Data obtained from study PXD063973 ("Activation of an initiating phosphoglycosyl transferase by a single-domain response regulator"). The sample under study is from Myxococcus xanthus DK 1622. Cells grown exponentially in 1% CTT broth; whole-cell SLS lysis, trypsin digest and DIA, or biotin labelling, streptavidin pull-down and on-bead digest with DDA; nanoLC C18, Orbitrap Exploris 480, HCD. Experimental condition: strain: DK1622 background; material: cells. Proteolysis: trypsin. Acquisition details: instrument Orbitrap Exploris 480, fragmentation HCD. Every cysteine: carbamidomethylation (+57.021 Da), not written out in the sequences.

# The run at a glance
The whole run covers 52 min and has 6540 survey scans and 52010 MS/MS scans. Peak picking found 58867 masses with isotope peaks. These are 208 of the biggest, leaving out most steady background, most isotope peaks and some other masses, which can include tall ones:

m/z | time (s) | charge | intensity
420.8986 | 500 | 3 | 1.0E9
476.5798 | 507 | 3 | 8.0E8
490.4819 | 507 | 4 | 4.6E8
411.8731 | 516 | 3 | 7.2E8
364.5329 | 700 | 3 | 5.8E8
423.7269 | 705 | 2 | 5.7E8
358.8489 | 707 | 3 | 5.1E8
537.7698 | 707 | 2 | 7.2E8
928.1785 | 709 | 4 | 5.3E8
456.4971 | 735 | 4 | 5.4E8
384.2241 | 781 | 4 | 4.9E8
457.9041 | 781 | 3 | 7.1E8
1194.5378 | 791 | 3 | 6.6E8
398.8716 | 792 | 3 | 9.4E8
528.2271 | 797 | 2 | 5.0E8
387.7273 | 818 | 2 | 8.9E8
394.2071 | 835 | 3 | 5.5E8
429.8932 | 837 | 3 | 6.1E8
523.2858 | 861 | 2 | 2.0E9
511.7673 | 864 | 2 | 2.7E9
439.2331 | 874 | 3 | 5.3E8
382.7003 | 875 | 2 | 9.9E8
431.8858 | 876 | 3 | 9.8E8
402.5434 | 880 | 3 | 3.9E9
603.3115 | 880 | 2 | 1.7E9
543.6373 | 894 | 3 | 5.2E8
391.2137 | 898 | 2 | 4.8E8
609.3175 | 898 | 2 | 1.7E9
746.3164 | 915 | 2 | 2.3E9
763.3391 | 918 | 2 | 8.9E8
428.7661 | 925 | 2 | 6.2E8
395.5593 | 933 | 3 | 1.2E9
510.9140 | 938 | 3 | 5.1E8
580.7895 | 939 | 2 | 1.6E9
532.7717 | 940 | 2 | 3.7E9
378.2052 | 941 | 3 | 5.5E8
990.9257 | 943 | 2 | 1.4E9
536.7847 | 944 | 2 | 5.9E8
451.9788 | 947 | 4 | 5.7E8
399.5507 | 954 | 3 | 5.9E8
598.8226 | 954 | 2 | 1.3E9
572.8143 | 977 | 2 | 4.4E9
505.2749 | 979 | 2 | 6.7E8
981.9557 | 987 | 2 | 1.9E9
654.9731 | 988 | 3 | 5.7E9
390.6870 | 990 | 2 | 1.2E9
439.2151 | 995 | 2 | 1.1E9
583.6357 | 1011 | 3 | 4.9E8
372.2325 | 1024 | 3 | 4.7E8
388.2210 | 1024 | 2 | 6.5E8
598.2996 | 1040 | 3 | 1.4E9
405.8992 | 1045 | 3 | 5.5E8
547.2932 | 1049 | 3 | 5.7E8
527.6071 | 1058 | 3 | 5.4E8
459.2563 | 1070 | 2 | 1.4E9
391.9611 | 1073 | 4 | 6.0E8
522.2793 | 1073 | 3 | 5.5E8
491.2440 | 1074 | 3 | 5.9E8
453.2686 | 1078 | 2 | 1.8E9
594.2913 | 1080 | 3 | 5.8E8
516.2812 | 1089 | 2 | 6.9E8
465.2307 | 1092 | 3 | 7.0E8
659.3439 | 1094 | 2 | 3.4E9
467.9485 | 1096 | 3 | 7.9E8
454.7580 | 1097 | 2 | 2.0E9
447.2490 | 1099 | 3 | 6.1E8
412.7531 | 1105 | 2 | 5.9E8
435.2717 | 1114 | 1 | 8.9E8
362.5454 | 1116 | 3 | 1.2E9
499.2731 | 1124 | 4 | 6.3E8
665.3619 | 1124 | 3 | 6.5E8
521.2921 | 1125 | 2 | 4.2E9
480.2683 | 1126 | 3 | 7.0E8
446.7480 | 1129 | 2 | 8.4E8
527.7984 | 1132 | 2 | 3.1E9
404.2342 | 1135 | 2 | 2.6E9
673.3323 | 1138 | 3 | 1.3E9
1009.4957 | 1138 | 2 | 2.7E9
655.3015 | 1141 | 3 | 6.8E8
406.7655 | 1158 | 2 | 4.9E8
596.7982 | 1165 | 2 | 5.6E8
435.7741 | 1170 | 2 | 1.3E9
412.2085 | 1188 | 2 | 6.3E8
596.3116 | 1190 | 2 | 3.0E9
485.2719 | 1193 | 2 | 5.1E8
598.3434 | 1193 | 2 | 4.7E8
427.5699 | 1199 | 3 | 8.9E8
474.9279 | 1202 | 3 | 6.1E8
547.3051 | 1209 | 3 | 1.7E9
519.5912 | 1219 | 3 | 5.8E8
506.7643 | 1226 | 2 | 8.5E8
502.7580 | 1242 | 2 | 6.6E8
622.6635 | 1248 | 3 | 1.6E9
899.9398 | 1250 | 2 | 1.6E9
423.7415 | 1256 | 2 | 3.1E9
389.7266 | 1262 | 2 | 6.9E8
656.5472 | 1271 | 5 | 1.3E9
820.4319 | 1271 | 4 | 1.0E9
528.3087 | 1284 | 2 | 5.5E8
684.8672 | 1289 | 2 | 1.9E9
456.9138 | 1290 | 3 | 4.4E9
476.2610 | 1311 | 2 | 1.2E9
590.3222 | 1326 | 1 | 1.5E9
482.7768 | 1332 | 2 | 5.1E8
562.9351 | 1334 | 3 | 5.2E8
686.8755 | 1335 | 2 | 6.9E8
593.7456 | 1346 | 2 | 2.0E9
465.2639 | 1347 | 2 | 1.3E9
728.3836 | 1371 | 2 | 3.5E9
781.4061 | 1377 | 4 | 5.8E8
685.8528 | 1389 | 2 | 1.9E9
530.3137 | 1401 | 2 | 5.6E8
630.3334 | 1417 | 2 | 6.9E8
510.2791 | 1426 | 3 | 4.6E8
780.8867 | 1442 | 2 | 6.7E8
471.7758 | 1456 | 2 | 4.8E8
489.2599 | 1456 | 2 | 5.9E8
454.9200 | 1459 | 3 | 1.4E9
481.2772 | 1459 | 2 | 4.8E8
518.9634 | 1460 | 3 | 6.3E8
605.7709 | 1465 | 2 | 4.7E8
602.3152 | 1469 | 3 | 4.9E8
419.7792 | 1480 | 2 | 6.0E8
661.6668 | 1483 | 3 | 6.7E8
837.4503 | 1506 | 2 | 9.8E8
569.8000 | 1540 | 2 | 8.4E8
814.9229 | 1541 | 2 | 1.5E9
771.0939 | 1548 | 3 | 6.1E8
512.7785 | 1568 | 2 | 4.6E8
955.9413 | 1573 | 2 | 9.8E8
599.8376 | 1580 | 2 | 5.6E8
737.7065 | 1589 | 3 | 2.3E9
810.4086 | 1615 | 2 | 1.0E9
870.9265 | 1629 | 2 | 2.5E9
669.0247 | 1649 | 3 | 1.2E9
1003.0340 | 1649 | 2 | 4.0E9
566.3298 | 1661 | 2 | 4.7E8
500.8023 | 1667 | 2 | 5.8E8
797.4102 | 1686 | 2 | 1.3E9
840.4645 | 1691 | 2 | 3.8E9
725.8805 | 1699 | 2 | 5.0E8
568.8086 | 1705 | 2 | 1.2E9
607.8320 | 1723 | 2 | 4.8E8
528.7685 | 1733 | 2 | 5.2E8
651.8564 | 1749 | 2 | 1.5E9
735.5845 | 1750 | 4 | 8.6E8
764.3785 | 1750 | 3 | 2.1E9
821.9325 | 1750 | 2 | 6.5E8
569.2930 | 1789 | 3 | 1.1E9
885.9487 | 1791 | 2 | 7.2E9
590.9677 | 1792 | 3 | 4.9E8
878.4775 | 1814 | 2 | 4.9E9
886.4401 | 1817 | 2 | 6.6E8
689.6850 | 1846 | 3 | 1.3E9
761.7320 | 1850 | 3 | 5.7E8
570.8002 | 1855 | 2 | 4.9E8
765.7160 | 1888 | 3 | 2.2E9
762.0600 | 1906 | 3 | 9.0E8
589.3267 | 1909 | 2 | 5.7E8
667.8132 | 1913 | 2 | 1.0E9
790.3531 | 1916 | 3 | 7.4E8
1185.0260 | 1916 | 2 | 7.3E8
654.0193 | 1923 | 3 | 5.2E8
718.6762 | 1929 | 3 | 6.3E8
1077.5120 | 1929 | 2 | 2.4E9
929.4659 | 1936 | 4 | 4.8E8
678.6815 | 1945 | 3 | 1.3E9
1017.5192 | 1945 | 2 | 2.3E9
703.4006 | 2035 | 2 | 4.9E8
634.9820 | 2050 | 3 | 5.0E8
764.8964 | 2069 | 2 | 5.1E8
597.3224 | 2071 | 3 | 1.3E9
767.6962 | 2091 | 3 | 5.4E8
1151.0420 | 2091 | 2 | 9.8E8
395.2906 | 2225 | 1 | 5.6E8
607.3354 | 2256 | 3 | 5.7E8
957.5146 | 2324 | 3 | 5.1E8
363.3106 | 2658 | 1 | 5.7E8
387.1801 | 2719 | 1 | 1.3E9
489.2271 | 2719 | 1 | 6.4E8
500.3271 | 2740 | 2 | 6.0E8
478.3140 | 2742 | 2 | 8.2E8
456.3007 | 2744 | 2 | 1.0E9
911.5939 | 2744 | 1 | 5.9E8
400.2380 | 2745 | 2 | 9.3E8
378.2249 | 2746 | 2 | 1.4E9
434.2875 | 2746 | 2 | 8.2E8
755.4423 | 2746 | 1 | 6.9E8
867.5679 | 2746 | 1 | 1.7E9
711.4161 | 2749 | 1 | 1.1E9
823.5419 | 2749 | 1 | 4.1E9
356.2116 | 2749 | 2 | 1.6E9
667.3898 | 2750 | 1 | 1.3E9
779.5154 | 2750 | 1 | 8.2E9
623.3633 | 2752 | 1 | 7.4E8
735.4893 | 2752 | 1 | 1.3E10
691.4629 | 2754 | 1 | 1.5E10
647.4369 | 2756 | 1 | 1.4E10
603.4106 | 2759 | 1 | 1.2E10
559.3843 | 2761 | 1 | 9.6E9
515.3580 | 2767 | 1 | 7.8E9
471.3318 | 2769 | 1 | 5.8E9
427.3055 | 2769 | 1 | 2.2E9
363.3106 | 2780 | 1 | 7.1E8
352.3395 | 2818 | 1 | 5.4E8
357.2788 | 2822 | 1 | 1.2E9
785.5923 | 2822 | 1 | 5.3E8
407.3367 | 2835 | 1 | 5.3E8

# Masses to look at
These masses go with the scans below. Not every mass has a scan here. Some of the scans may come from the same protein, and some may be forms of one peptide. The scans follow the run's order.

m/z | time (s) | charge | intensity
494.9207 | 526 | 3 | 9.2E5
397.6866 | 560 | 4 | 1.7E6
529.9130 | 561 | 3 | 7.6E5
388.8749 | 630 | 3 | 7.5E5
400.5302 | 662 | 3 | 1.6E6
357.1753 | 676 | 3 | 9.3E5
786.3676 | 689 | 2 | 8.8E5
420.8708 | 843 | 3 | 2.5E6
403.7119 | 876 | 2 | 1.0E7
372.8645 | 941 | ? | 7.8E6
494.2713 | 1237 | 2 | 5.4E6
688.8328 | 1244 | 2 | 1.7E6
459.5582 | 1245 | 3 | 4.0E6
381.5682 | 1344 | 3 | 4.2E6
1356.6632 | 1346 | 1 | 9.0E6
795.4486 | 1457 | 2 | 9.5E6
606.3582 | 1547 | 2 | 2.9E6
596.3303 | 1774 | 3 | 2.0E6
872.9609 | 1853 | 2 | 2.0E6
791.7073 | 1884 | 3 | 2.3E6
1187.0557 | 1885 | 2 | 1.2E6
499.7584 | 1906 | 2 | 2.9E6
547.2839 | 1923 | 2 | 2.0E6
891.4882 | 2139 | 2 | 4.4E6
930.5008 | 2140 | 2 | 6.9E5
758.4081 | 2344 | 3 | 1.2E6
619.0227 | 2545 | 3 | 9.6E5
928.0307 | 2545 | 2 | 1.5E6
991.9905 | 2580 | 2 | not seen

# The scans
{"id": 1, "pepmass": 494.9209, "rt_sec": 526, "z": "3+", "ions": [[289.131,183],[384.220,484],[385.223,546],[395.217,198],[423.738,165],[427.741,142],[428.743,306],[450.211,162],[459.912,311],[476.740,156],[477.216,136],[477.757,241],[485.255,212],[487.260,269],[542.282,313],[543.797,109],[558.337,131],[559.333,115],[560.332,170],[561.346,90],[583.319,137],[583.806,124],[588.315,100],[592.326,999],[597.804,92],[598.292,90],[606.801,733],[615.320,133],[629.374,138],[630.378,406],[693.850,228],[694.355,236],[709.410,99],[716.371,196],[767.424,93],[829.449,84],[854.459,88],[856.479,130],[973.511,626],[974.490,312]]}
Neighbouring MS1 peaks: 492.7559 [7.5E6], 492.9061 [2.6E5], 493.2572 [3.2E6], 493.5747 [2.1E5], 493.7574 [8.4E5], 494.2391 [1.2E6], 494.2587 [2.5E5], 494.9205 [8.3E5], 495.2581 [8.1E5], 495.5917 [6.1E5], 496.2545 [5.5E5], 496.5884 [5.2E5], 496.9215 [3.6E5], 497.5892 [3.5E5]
Peptide call: ERLDDSHPMVRK
Confidence in the match: strong, 90%
Source protein: WD domain G-beta repeat/PBS lyase HEAT-like repeat protein (MXAN_0142, Q1DFZ8)
Peak labels:
384.220,y6^2
630.378,y5
485.255,y8^2
476.740,y8-NH3^2
427.741,y7^2
767.424,y6
854.459,y7

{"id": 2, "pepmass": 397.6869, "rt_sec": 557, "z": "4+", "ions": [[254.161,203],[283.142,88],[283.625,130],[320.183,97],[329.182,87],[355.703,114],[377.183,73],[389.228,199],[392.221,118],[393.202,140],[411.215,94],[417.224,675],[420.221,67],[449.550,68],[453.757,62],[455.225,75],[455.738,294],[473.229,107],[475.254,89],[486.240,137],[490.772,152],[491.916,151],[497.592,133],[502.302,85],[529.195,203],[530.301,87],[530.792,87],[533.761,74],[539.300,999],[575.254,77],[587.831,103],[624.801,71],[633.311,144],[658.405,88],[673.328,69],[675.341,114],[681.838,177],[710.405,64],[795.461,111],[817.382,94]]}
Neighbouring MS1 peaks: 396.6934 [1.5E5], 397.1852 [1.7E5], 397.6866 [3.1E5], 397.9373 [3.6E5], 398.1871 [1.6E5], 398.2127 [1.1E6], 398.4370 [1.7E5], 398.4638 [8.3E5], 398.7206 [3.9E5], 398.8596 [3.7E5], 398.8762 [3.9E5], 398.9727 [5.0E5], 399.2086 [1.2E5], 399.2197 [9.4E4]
Peptide call: ECKEMAEAHLNQK
Confidence in the match: strong, 90%
Source protein: DnaK family protein (MXAN_6605, Q1CY00)
Peak labels:
455.738,y8^2
355.703,y6^2
320.183,y5^2
411.215,y7-H2O^2
502.302,y4
420.221,y7^2
710.405,y6

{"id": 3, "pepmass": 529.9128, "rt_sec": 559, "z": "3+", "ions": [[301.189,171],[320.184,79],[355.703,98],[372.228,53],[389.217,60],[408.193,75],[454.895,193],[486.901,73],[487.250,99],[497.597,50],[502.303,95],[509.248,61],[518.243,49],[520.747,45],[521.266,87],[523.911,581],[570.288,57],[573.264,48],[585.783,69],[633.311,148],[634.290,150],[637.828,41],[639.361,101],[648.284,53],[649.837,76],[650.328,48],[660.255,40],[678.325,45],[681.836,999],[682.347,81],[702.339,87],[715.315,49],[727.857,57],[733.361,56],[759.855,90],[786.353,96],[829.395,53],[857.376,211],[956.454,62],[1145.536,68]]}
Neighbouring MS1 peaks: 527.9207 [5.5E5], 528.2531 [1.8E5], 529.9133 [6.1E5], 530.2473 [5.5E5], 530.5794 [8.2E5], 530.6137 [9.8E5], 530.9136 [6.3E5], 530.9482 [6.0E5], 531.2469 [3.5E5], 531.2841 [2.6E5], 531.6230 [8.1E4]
Same neutral mass as scan 2, at another charge and at about the same time. Shared peaks include that scan's y4, y5^2 and y6^2.
Peptide call: ECKEMAEAHLNQK
Confidence in the match: very strong, 99%
Source protein: DnaK family protein (MXAN_6605, Q1CY00)
Peak labels:
523.911,precursor-H2O^3
639.361,y5
355.703,y6^2
502.303,y4
521.266,y9^2
320.184,y5^2
649.837,y11^2
486.901,y12^3
585.783,y10^2
389.217,y3
648.284,b11-H2O^2
660.255,b5-H2O
Apparently also in the isolation window: ADEQRDAAVM(+15.99)DAPGK, charge 3, m/z 530.58; its peaks: y3 301.189, y4 372.228, y6 634.290, y7 733.361, b8 857.376, b9 956.454

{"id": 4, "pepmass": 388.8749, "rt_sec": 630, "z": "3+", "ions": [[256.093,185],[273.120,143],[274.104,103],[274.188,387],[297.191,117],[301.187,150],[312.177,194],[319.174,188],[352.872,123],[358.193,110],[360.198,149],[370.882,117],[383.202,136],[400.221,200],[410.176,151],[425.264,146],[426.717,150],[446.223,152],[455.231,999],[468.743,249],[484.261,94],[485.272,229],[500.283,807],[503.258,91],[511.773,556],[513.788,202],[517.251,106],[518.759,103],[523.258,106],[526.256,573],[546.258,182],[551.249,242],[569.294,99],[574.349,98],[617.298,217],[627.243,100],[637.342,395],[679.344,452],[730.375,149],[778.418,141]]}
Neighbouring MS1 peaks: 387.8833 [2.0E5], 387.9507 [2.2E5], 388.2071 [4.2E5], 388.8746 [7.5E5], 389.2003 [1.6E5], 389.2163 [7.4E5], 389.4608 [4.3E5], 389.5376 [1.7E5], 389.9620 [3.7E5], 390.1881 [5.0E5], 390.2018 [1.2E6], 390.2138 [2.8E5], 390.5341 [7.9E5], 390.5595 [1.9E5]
Peptide call: AALGSQHPEVR
Confidence in the match: very strong, 99%
Source protein: WD domain G-beta repeat/PBS lyase HEAT-like repeat protein (MXAN_0142, Q1DFZ8)
Peak labels:
455.231,y8^2
500.283,y4
511.773,y9^2
637.342,y5
274.188,y2
400.221,b5
319.174,y5^2
446.223,b9^2
410.176,internal GSQH
426.717,y7^2
273.120,internal GSQ
383.202,y6^2
503.258,y9-NH3^2

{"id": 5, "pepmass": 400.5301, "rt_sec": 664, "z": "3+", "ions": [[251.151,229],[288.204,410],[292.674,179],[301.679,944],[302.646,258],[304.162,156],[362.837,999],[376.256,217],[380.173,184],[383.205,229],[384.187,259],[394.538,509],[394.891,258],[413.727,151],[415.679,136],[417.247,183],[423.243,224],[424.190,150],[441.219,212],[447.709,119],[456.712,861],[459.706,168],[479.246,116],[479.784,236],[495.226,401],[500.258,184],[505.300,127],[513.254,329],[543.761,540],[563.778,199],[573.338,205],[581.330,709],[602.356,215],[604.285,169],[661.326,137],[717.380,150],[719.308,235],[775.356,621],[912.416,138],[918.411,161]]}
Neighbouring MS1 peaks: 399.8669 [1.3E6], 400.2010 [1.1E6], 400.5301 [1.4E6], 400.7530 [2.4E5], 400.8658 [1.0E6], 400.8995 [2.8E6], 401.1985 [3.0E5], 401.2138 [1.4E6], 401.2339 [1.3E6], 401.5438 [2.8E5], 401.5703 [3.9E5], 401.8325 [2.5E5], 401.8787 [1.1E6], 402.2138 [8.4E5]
Peptide call: LPAAQDYHER
Confidence in the match: very strong, 99%
Source protein: WD domain G-beta repeat/PBS lyase HEAT-like repeat protein (MXAN_0142, Q1DFZ8)
Peak labels:
362.837,y9^3
543.761,y9^2
495.226,y8^2
302.646,y4^2
719.308,y5
441.219,y3
604.285,y4
459.706,y7^2
918.411,y7
304.162,y2
424.190,y6^2
415.679,y6-NH3^2

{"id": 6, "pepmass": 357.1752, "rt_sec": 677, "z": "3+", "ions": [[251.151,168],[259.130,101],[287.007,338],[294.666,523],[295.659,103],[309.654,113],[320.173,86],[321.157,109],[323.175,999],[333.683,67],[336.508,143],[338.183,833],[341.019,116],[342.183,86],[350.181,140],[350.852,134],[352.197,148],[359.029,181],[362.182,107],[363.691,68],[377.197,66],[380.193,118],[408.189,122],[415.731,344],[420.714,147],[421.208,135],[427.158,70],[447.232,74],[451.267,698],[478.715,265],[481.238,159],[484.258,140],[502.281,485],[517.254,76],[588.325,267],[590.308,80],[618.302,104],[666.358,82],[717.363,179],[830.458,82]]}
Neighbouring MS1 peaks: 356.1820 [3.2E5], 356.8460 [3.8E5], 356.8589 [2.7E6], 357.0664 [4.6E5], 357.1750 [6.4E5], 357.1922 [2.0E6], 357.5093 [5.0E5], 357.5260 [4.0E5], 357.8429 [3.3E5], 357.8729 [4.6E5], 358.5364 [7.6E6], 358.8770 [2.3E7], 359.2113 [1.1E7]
Peptide call: LDDSHPMVR
Confidence in the match: strong, 90%
Source protein: WD domain G-beta repeat/PBS lyase HEAT-like repeat protein (MXAN_0142, Q1DFZ8)
Peak labels:
502.281,y4
478.715,y8^2
421.208,y7^2
320.173,y5^2
363.691,y6^2
Apparently also in the isolation window: THLEHIYR, charge 3, m/z 356.86; its peaks: y2 338.183, b3 352.197, y3 451.267, b4 481.238, y4 588.325, b5 618.302, y6 830.458

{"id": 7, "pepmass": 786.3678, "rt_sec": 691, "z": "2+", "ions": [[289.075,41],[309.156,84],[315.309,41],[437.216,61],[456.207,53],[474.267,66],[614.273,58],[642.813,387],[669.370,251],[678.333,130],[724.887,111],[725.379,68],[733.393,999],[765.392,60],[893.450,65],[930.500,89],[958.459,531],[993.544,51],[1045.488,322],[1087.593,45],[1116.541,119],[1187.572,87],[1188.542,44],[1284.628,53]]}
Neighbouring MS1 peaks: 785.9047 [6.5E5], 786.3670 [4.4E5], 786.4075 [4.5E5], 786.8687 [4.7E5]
Peptide call: TDAPAASPEASAQAER
Confidence in the match: strong, 90%
Source protein: WD domain G-beta repeat/PBS lyase HEAT-like repeat protein (MXAN_0142, Q1DFZ8)
Peak labels:
958.459,y9
642.813,y13^2
1045.488,y10
678.333,y14^2
1116.541,y11
1187.572,y12
614.273,b7
1284.628,y13
456.207,b5

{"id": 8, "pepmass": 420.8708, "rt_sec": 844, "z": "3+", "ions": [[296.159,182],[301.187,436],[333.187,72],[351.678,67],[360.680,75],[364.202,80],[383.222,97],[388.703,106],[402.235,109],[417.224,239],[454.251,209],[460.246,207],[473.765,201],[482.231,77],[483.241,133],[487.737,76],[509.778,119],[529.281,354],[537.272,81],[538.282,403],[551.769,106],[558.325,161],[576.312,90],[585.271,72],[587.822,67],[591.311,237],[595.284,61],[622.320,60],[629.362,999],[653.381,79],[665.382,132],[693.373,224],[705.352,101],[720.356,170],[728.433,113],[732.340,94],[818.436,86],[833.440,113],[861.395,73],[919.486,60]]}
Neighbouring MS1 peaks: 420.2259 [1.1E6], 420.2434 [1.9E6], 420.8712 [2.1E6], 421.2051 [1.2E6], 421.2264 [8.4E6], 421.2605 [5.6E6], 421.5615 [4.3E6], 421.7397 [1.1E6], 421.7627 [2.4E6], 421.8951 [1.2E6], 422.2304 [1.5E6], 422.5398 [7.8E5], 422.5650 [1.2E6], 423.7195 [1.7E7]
Peptide call: ASGALEFHDGTR
Confidence in the match: strong, 90%
Source protein: Conserved domain protein (MXAN_2254, Q1DA48)
Peak labels:
551.769,y10^2
732.340,y6
487.737,y8^2
861.395,y7
333.187,y3
585.271,y5
595.284,y11^2
Apparently also in the isolation window: LVAGVTPGK, charge 2, m/z 421.26; its peaks: y3 301.187, y4 402.235, y6 558.325, y7 629.362, y8 728.433

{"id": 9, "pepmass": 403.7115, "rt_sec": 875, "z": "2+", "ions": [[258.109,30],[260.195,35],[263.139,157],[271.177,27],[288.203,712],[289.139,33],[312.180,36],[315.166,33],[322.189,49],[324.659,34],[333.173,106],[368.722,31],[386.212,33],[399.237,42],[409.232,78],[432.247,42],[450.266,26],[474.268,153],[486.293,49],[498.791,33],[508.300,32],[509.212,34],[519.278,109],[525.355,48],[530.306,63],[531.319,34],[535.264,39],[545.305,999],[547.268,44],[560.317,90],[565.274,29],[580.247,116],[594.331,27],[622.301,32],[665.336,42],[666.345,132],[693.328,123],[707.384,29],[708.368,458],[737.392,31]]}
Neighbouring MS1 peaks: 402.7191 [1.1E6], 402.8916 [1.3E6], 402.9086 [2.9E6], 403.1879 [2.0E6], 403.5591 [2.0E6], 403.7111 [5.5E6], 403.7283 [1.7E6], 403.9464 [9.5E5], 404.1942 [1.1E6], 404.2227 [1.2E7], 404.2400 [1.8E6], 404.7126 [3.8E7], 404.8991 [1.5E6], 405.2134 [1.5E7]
Peptide call: ALVEMML
Confidence in the match: very weak, 35%
Source protein: DnaK family protein (MXAN_6605, Q1CY00), if the peptide is right
Peak labels:
263.139,y2
622.301,y5

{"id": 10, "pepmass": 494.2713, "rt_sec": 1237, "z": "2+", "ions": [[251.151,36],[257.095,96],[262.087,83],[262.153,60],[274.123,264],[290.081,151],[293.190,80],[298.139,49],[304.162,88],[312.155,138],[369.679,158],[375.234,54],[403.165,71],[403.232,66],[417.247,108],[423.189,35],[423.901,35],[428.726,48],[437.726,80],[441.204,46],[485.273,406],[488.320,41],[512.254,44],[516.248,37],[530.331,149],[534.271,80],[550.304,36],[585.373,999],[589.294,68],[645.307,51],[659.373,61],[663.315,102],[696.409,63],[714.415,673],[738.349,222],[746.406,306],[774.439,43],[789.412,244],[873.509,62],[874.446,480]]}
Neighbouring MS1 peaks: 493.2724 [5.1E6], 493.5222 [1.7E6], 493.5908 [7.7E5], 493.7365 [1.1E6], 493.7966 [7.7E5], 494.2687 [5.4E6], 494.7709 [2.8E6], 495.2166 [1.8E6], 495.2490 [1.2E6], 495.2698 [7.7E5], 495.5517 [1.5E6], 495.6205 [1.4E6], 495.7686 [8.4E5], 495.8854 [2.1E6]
Peptide call: ICEPLLSR
Confidence in the match: strong, 90%
Source protein: DnaK family protein (MXAN_6605, Q1CY00)
Peak labels:
585.373,y5
714.415,y6
874.446,y7
274.123,b2
290.081,internal CE
262.087,internal CE-CO
293.190,y5^2
437.726,y7^2
403.165,b3
696.409,y6-H2O
262.153,y2
375.234,y3
428.726,y7-H2O^2
488.320,y4

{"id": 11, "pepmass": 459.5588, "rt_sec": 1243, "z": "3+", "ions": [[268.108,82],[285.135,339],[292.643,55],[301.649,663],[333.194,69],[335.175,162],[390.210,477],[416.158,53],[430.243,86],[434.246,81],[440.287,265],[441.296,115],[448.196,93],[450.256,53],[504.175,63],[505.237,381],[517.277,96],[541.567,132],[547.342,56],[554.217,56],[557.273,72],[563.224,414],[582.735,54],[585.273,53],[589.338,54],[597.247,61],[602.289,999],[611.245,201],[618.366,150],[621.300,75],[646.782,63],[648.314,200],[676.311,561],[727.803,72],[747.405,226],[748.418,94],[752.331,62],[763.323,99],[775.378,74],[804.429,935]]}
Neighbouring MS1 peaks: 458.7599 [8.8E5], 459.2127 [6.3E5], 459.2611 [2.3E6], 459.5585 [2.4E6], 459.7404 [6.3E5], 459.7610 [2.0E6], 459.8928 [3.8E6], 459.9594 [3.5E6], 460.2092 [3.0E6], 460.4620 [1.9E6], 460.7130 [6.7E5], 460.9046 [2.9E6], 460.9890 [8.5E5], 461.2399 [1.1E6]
Peptide call: FHYDIVPDSAGR
Confidence in the match: very strong, 99%
Source protein: DnaK family protein (MXAN_6605, Q1CY00)
Peak labels:
602.289,y6
301.649,y6^2
676.311,b5
390.210,y4
563.224,b4
505.237,y5
285.135,b2
648.314,a5
448.196,b3
775.378,b6
292.643,y6-H2O^2
416.158,internal HYD

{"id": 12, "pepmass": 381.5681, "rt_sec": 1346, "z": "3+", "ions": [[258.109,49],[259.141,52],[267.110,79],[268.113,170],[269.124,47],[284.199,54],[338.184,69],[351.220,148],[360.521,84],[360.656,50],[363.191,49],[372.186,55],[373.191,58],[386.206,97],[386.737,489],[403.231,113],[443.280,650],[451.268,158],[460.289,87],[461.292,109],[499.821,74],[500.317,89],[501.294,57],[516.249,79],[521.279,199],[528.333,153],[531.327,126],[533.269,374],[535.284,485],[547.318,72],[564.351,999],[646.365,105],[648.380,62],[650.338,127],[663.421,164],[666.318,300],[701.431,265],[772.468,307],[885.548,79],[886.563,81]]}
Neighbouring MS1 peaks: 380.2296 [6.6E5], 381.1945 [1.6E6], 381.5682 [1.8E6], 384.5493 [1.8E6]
Peptide call: SGILAGLKVER
Confidence in the match: very strong, 99%
Source protein: DnaK family protein (MXAN_6605, Q1CY00)
Peak labels:
443.280,y8^2
386.737,y7^2
772.468,y7
701.431,y6
528.333,y10^2
351.220,y6^2
531.327,y4
403.231,y3
386.206,y3-NH3
885.548,y8
499.821,y9^2
284.199,internal GIL

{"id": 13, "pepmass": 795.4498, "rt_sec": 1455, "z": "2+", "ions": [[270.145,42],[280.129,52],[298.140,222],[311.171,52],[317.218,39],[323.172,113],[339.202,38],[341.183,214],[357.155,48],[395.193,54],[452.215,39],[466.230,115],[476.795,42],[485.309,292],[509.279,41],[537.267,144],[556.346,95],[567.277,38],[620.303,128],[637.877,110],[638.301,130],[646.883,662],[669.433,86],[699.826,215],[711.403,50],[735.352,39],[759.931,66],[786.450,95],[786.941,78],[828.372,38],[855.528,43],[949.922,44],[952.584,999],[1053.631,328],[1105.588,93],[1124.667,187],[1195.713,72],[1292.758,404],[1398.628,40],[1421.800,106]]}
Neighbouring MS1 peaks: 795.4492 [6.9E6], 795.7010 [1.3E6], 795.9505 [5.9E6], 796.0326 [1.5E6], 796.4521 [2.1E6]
Peptide call: APEPAATPSVLAPAVAK
Confidence in the match: very strong, 99%
Source protein: DnaK family protein (MXAN_6605, Q1CY00)
Peak labels:
952.584,y10
646.883,y14^2
1292.758,y14
1053.631,y11
485.309,y5
298.140,b3
341.183,internal PAAT
1124.667,y12
537.267,b6
620.303,b7-H2O
466.230,b5
637.877,y14-H2O^2
1421.800,y15
786.450,precursor-H2O^2
556.346,y6
1105.588,b12
669.433,y7
786.941,precursor-NH3^2
1195.713,y13
759.931,y16^2
395.193,b4
280.129,b3-H2O
711.403,y15^2
855.528,y9
476.795,y10^2
270.145,a3
317.218,y3
339.202,internal APAV
567.277,internal PEPAAT

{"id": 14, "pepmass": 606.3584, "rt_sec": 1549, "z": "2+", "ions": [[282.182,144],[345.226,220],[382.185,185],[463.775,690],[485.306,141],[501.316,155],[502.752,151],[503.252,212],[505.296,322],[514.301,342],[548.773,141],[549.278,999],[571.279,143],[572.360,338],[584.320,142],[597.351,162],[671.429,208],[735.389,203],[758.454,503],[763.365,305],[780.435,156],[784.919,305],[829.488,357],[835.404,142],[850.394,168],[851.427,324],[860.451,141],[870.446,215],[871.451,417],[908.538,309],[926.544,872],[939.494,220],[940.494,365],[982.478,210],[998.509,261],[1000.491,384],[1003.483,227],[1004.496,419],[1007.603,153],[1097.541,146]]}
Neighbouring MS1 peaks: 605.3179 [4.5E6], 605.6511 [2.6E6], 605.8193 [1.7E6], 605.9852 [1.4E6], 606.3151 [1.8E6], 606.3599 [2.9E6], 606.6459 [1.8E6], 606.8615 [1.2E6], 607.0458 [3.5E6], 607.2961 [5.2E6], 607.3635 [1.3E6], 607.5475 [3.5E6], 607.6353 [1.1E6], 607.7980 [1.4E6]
Peptide call: LATPASVAALAAR
Confidence in the match: very strong, 99%
Source protein: WD domain G-beta repeat/PBS lyase HEAT-like repeat protein (MXAN_0142, Q1DFZ8)
Peak labels:
926.544,y10
463.775,y10^2
758.454,y8
829.488,y9
514.301,y11^2
572.360,y6
505.296,y11-H2O^2
908.538,y10-H2O
671.429,y7
597.351,precursor-H2O^2
501.316,y5

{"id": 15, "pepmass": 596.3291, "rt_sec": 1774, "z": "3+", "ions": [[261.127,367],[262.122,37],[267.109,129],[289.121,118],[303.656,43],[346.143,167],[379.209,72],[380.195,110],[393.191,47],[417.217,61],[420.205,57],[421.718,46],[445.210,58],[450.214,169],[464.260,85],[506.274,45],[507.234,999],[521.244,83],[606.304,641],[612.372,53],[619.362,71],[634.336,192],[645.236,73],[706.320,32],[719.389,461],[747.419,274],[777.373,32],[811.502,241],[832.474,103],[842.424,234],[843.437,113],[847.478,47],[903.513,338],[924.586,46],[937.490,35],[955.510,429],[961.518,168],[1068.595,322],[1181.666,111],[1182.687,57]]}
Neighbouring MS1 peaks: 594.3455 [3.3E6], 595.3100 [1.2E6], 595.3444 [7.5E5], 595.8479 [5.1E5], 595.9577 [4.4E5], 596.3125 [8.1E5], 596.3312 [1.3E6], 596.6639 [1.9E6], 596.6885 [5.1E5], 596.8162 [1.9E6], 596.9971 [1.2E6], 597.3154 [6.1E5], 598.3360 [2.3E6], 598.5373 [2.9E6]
Peptide call: LKAAEVDDIILVGGMSR
Confidence in the match: very strong, 99%
Source protein: DnaK family protein (MXAN_6605, Q1CY00)
Peak labels:
507.234,y5
606.304,y6
719.389,y7
955.510,b9
1068.595,b10
842.424,b8
450.214,y4
832.474,y8
612.372,b6
393.191,y3
421.718,b8^2
303.656,y6^2

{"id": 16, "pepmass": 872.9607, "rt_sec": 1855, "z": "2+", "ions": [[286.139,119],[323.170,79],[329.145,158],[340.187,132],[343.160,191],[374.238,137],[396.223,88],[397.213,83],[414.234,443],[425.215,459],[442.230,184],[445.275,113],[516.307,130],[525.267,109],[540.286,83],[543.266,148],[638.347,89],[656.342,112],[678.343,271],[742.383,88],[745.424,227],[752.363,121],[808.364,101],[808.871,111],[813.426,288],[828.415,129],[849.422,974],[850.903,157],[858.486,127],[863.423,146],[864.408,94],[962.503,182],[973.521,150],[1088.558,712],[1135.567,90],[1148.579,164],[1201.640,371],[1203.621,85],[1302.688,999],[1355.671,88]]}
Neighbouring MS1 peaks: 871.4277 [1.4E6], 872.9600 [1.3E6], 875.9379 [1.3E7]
Peptide call: GLDGVTIDDITQAAGVAK isolated at M+1
Confidence in the match: very strong, 99%
Source protein: Transcriptional regulator, TetR family (MXAN_6369, Q1CYN0)
Peak labels:
1302.688,y13
1088.558,y11
414.234,a5
1201.640,y12
745.424,y8
343.160,b4
442.230,b5
973.521,y10
374.238,y4
516.307,y6
286.139,b3
445.275,y5
525.267,b6-H2O
638.347,b7-H2O

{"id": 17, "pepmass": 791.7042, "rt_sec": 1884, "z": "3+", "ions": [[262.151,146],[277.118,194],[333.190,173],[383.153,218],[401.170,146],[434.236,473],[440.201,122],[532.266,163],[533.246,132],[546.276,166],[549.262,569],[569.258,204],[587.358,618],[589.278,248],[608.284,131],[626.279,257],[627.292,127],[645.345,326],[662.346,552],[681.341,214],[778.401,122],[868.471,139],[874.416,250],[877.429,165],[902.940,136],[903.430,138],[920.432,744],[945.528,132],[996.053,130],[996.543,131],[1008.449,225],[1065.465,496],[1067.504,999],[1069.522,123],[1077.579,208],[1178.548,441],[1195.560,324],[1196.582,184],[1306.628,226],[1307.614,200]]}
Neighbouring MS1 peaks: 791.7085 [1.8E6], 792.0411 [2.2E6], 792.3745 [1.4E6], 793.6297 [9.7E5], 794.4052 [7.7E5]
Peptide call: EVGDPAGPPGMGLQFEELDTASR
Confidence in the match: very strong, 99%
Source protein: DnaK family protein (MXAN_6605, Q1CY00)
Peak labels:
1067.504,y9
920.432,y8
549.262,y5
662.346,y6
1065.465,b12
434.236,y4
1178.548,b13
1195.560,y10
626.279,b7
874.416,y16^2
589.278,y10-H2O^2
1306.628,b14
1008.449,b11
383.153,b4-H2O
569.258,b6
277.118,internal FE
333.190,y3
401.170,b4
262.151,y2
902.940,y17^2

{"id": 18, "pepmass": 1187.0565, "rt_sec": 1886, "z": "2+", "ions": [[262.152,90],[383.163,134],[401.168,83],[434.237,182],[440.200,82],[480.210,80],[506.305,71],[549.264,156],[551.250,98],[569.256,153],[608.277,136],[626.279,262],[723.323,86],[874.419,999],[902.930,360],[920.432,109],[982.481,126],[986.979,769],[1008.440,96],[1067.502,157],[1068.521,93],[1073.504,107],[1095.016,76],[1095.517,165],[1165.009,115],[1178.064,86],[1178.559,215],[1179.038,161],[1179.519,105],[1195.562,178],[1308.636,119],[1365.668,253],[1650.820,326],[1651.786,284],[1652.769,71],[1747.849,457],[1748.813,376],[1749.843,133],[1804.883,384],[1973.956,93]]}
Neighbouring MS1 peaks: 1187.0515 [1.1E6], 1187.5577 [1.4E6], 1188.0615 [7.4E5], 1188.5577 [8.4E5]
The same neutral mass as scan 17, at another charge and at about the same time. The peaks in common include scan 17's y2, y4, y5, y8, y9, y10, y16^2 and y17^2.
Peptide call: EVGDPAGPPGMGLQFEELDTASR
Confidence in the match: very strong, 99%
Source protein: DnaK family protein (MXAN_6605, Q1CY00)
Peak labels:
874.419,y16^2
986.979,y19^2
1747.849,y16
1804.883,y17
902.930,y17^2
626.279,b7
1365.668,y12
1178.559,b13
434.237,y4
1195.562,y10
1067.502,y9
549.264,y5
569.256,b6
608.277,b7-H2O
383.163,b4-H2O
1308.636,y11
920.432,y8
551.250,b6-H2O
1008.440,b11
262.152,y2
723.323,b8
1178.064,precursor-H2O^2
401.168,b4
440.200,internal PPGMG
480.210,b5-H2O

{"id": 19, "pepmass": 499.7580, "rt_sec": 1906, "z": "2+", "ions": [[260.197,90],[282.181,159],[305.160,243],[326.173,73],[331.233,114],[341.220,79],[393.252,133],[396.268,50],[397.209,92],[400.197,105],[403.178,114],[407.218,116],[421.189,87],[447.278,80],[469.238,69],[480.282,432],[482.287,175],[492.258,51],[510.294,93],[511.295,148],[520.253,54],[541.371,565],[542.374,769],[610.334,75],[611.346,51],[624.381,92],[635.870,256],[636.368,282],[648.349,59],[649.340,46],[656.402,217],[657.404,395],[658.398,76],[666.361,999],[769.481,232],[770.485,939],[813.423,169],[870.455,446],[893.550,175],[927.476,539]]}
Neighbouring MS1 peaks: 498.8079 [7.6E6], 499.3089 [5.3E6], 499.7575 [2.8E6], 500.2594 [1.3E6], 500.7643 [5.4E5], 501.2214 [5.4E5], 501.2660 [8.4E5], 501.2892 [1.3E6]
Peptide call: AGGFWSFVK
Confidence in the match: very strong, 99%
Source protein: DnaK family protein (MXAN_6605, Q1CY00)
Peak labels:
666.361,y5
927.476,y8
870.455,y7
480.282,y4
813.423,y6
393.252,y3
407.218,y6^2
403.178,internal FWS-H2O
421.189,internal FWS
648.349,y5-H2O
520.253,internal WSFV
649.340,y5-NH3
Apparently also in the isolation window: NLLDPLALK, charge 2, m/z 498.81; its peaks: y2 260.197, y3 331.233, b3 341.220, y5 541.371, y6 656.402, y7 769.481

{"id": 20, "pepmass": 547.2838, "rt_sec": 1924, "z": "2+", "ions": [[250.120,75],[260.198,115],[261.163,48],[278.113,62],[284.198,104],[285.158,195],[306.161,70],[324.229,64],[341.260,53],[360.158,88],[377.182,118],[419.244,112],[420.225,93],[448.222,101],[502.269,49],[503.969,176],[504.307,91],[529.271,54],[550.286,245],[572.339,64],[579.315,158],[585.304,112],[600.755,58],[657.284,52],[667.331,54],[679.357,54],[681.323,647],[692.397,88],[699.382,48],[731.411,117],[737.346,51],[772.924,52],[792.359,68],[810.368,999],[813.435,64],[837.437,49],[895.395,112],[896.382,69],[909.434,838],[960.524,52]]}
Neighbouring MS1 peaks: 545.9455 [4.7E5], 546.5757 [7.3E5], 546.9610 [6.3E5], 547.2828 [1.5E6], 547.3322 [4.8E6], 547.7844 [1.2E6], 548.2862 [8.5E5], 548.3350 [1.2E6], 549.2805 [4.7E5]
Peptide call: ALVEMMLMR
Confidence in the match: very strong, 99%
Source protein: DnaK family protein (MXAN_6605, Q1CY00)
Peak labels:
810.368,y6
909.434,y7
681.323,y5
550.286,y4
419.244,y3
284.198,b3
360.158,internal VEM
306.161,y2
792.359,y6-H2O

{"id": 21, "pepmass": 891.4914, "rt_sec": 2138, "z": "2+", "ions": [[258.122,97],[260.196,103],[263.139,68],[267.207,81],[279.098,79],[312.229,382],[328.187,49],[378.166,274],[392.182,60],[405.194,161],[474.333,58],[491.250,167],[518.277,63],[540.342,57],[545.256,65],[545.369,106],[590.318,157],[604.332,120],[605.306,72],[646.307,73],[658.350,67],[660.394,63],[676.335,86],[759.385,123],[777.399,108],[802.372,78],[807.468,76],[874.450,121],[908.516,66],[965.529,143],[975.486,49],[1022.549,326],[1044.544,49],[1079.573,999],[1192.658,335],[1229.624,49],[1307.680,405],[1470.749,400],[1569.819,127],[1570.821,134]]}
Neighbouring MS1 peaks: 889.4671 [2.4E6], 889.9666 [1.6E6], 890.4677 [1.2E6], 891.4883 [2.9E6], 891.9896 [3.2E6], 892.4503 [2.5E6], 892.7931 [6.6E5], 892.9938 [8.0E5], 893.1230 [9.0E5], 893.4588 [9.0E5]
Peptide call: VLVYDLGGGTFDATILK
Confidence in the match: very strong, 99%
Source protein: DnaK family protein (MXAN_6605, Q1CY00)
Peak labels:
1079.573,y11
1307.680,y13
1470.749,y14
312.229,b3
1192.658,y12
1022.549,y10
378.166,internal VYD
491.250,internal LVYD
590.318,b5
965.529,y9
1570.821,y15+i
1569.819,y15
545.369,y5
260.196,y2
279.098,internal YD
807.468,y7
263.139,internal VY
908.516,y8
660.394,y6
392.182,internal YDL
474.333,y4

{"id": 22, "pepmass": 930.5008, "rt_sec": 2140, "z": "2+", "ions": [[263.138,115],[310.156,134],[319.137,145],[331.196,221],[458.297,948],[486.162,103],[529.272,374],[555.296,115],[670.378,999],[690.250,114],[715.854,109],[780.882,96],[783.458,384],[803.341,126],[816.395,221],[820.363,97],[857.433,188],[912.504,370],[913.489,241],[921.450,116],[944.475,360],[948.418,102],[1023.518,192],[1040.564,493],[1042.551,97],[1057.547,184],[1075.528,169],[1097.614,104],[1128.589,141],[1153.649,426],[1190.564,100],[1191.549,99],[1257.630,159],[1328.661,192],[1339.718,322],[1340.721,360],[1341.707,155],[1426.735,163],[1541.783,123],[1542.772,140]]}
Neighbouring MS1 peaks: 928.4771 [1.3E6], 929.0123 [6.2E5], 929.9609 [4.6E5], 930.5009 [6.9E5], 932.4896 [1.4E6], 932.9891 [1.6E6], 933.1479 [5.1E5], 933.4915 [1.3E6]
Peptide call: YVVGLAEALSSLQPEQR
Confidence in the match: very strong, 99%
Source protein: WD domain G-beta repeat/PBS lyase HEAT-like repeat protein (MXAN_0142, Q1DFZ8)
Peak labels:
529.272,y4
944.475,y8
1328.661,y12
857.433,y7
1057.547,y9
1257.630,y11
1128.589,y10
263.138,b2
Apparently also in the isolation window: FGNNSWLQELPDPITK, charge 2, m/z 929.97; its peaks: b3 319.137, y7 783.458, y11 1339.718, y12 1426.735

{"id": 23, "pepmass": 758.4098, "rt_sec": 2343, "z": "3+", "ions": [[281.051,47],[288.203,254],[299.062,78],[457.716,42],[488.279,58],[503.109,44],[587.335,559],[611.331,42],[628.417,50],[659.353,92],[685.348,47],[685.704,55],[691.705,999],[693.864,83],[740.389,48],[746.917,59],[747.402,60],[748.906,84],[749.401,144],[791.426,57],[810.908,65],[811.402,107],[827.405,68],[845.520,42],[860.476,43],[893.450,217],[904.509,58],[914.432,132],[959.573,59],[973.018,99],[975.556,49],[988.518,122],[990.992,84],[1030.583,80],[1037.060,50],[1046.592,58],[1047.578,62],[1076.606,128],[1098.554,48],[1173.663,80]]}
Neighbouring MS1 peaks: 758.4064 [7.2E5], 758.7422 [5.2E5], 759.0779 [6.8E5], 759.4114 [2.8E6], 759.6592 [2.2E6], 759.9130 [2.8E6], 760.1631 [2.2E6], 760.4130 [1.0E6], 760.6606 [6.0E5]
Peptide call: LSPPGSLEPLLAALSSEHADLR
Confidence in the match: strong, 90%
Source protein: WD domain G-beta repeat/PBS lyase HEAT-like repeat protein (MXAN_0142, Q1DFZ8)
Peak labels:
691.705,y20^3
288.203,y2
914.432,y8
988.518,y19^2
659.353,y19^3
827.405,y7
746.917,y14^2
1037.060,y20^2
1098.554,y10
611.331,y5
457.716,y8^2

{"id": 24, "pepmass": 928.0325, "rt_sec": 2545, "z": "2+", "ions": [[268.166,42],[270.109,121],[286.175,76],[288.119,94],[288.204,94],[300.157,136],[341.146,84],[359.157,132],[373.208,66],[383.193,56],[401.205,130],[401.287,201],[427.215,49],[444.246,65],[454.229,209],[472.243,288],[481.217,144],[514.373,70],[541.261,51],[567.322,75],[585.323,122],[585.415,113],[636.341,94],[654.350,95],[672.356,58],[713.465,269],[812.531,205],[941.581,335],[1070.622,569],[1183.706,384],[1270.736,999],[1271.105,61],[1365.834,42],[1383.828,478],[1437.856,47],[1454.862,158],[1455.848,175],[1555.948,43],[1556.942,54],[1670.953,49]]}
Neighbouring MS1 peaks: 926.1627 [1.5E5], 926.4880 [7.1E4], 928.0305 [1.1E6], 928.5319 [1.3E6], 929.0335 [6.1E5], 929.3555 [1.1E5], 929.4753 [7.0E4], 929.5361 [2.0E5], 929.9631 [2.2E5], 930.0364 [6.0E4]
Peptide call: LADTALSLEEVQALILR
Confidence in the match: weak, 50%
Also possible: LADTALSLEEVQAIILR (weak, 50%)
These differ only by I and L, which have the same mass.
Source protein: DnaK family protein (MXAN_6605, Q1CY00)
Peak labels for the leading candidate:
1270.736,y11
1070.622,y9
1383.828,y12
1183.706,y10
941.581,y8
472.243,b5
713.465,y6
454.229,b5-H2O
812.531,y7
401.287,y3
1454.862,y13
300.157,b3
359.157,internal ADTA
401.205,b4
585.323,b6
270.109,internal ADT-H2O
585.415,y5
654.350,b7-H2O
288.204,y2
288.119,internal ADT
286.175,internal TAL
567.322,b6-H2O
514.373,y4
373.208,a4
444.246,a5
672.356,b7
383.193,b4-H2O
1670.953,y15
1437.856,y13-NH3
268.166,internal TAL-H2O
1365.834,y12-H2O

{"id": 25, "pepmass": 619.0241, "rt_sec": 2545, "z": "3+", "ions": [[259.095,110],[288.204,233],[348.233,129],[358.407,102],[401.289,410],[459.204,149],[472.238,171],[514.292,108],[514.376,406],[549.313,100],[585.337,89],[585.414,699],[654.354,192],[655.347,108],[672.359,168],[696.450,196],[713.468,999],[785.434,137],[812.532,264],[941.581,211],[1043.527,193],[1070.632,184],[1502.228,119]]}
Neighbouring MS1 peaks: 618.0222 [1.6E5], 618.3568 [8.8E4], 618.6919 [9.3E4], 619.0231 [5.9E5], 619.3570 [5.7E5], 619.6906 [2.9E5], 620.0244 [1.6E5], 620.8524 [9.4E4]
Peptide call: LADTALSLEEVQALILR
Confidence in the match: weak, 50%
Also possible: LADTALSLEEVQAIILR (weak, 50%)
These differ only by I and L, which have the same mass.
Source protein: DnaK family protein (MXAN_6605, Q1CY00)
Peak labels for the leading candidate:
713.468,y6
585.414,y5
401.289,y3
514.376,y4
812.532,y7
288.204,y2
941.581,y8
696.450,y6-NH3
1043.527,b10
654.354,b7-H2O
1070.632,y9
472.238,b5
672.359,b7
785.434,b8
259.095,internal EE

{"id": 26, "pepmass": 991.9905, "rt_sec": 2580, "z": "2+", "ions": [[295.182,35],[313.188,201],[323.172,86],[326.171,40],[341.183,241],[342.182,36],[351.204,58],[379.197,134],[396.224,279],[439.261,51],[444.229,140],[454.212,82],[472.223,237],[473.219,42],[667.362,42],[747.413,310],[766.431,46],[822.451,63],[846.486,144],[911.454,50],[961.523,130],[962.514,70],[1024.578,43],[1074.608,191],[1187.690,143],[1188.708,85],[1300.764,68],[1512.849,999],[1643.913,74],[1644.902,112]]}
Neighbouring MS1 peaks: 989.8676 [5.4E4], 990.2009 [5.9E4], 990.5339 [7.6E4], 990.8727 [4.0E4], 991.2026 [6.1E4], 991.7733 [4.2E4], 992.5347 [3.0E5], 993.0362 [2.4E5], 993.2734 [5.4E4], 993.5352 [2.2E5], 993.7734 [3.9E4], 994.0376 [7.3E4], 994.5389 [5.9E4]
Peptide call: no peptide assigned

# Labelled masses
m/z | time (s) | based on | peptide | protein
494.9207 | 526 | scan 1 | ERLDDSHPMVRK | WD domain G-beta repeat/PBS lyase HEAT-like repeat protein (Q1DFZ8)
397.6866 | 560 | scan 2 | ECKEMAEAHLNQK | DnaK family protein (Q1CY00)
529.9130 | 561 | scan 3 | ECKEMAEAHLNQK | DnaK family protein (Q1CY00)
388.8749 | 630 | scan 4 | AALGSQHPEVR | WD domain G-beta repeat/PBS lyase HEAT-like repeat protein (Q1DFZ8)
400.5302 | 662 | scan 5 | LPAAQDYHER | WD domain G-beta repeat/PBS lyase HEAT-like repeat protein (Q1DFZ8)
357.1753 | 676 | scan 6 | LDDSHPMVR | WD domain G-beta repeat/PBS lyase HEAT-like repeat protein (Q1DFZ8)
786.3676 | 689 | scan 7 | TDAPAASPEASAQAER | WD domain G-beta repeat/PBS lyase HEAT-like repeat protein (Q1DFZ8)
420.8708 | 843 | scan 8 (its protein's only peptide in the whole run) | ASGALEFHDGTR | Conserved domain protein (Q1DA48) (rests on one peptide)
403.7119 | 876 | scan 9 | ALVEMML (only a guess) | DnaK family protein (Q1CY00), if the peptide is right
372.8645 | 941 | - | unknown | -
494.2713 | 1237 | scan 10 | ICEPLLSR | DnaK family protein (Q1CY00)
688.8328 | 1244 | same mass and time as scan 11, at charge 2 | FHYDIVPDSAGR | DnaK family protein (Q1CY00)
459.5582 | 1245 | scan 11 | FHYDIVPDSAGR | DnaK family protein (Q1CY00)
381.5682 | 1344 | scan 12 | SGILAGLKVER | DnaK family protein (Q1CY00)
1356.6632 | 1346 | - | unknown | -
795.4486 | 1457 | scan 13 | APEPAATPSVLAPAVAK | DnaK family protein (Q1CY00)
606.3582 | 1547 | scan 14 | LATPASVAALAAR | WD domain G-beta repeat/PBS lyase HEAT-like repeat protein (Q1DFZ8)
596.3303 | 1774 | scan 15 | LKAAEVDDIILVGGMSR | DnaK family protein (Q1CY00)
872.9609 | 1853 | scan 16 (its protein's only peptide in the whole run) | GLDGVTIDDITQAAGVAK isolated at M+1 | Transcriptional regulator, TetR family (Q1CYN0) (rests on one peptide)
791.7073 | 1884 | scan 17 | EVGDPAGPPGMGLQFEELDTASR | DnaK family protein (Q1CY00)
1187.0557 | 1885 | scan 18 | EVGDPAGPPGMGLQFEELDTASR | DnaK family protein (Q1CY00)
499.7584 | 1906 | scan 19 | AGGFWSFVK | DnaK family protein (Q1CY00)
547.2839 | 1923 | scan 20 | ALVEMMLMR | DnaK family protein (Q1CY00)
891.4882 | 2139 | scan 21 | VLVYDLGGGTFDATILK | DnaK family protein (Q1CY00)
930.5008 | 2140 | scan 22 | YVVGLAEALSSLQPEQR | WD domain G-beta repeat/PBS lyase HEAT-like repeat protein (Q1DFZ8)
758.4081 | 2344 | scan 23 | LSPPGSLEPLLAALSSEHADLR | WD domain G-beta repeat/PBS lyase HEAT-like repeat protein (Q1DFZ8)
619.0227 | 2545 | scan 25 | LADTALSLEEVQALILR (I or L uncertain) | DnaK family protein (Q1CY00)
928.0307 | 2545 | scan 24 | LADTALSLEEVQALILR (I or L uncertain) | DnaK family protein (Q1CY00)
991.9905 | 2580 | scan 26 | unknown | -

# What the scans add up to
- Scans 1, 4, 5, 6, 7, 14, 22 and 23: 8 peptides of WD domain G-beta repeat/PBS lyase HEAT-like repeat protein (MXAN_0142, Q1DFZ8). These scans cover residues 397-408, 428-438, 1159-1175, 1237-1252, 1389-1410 and 1482-1504 of its 2179 residues.
- Scans 2, 3, 10, 11, 12, 13, 15, 17, 18, 19, 20, 21, 24 and 25: 11 peptides of DnaK family protein (MXAN_6605, Q1CY00). These scans cover residues 110-141, 558-574, 690-701, 706-735, 758-768, 790-806, 905-912, 926-942 and 1132-1140 of its 1146 residues. Scan 9 may belong here too.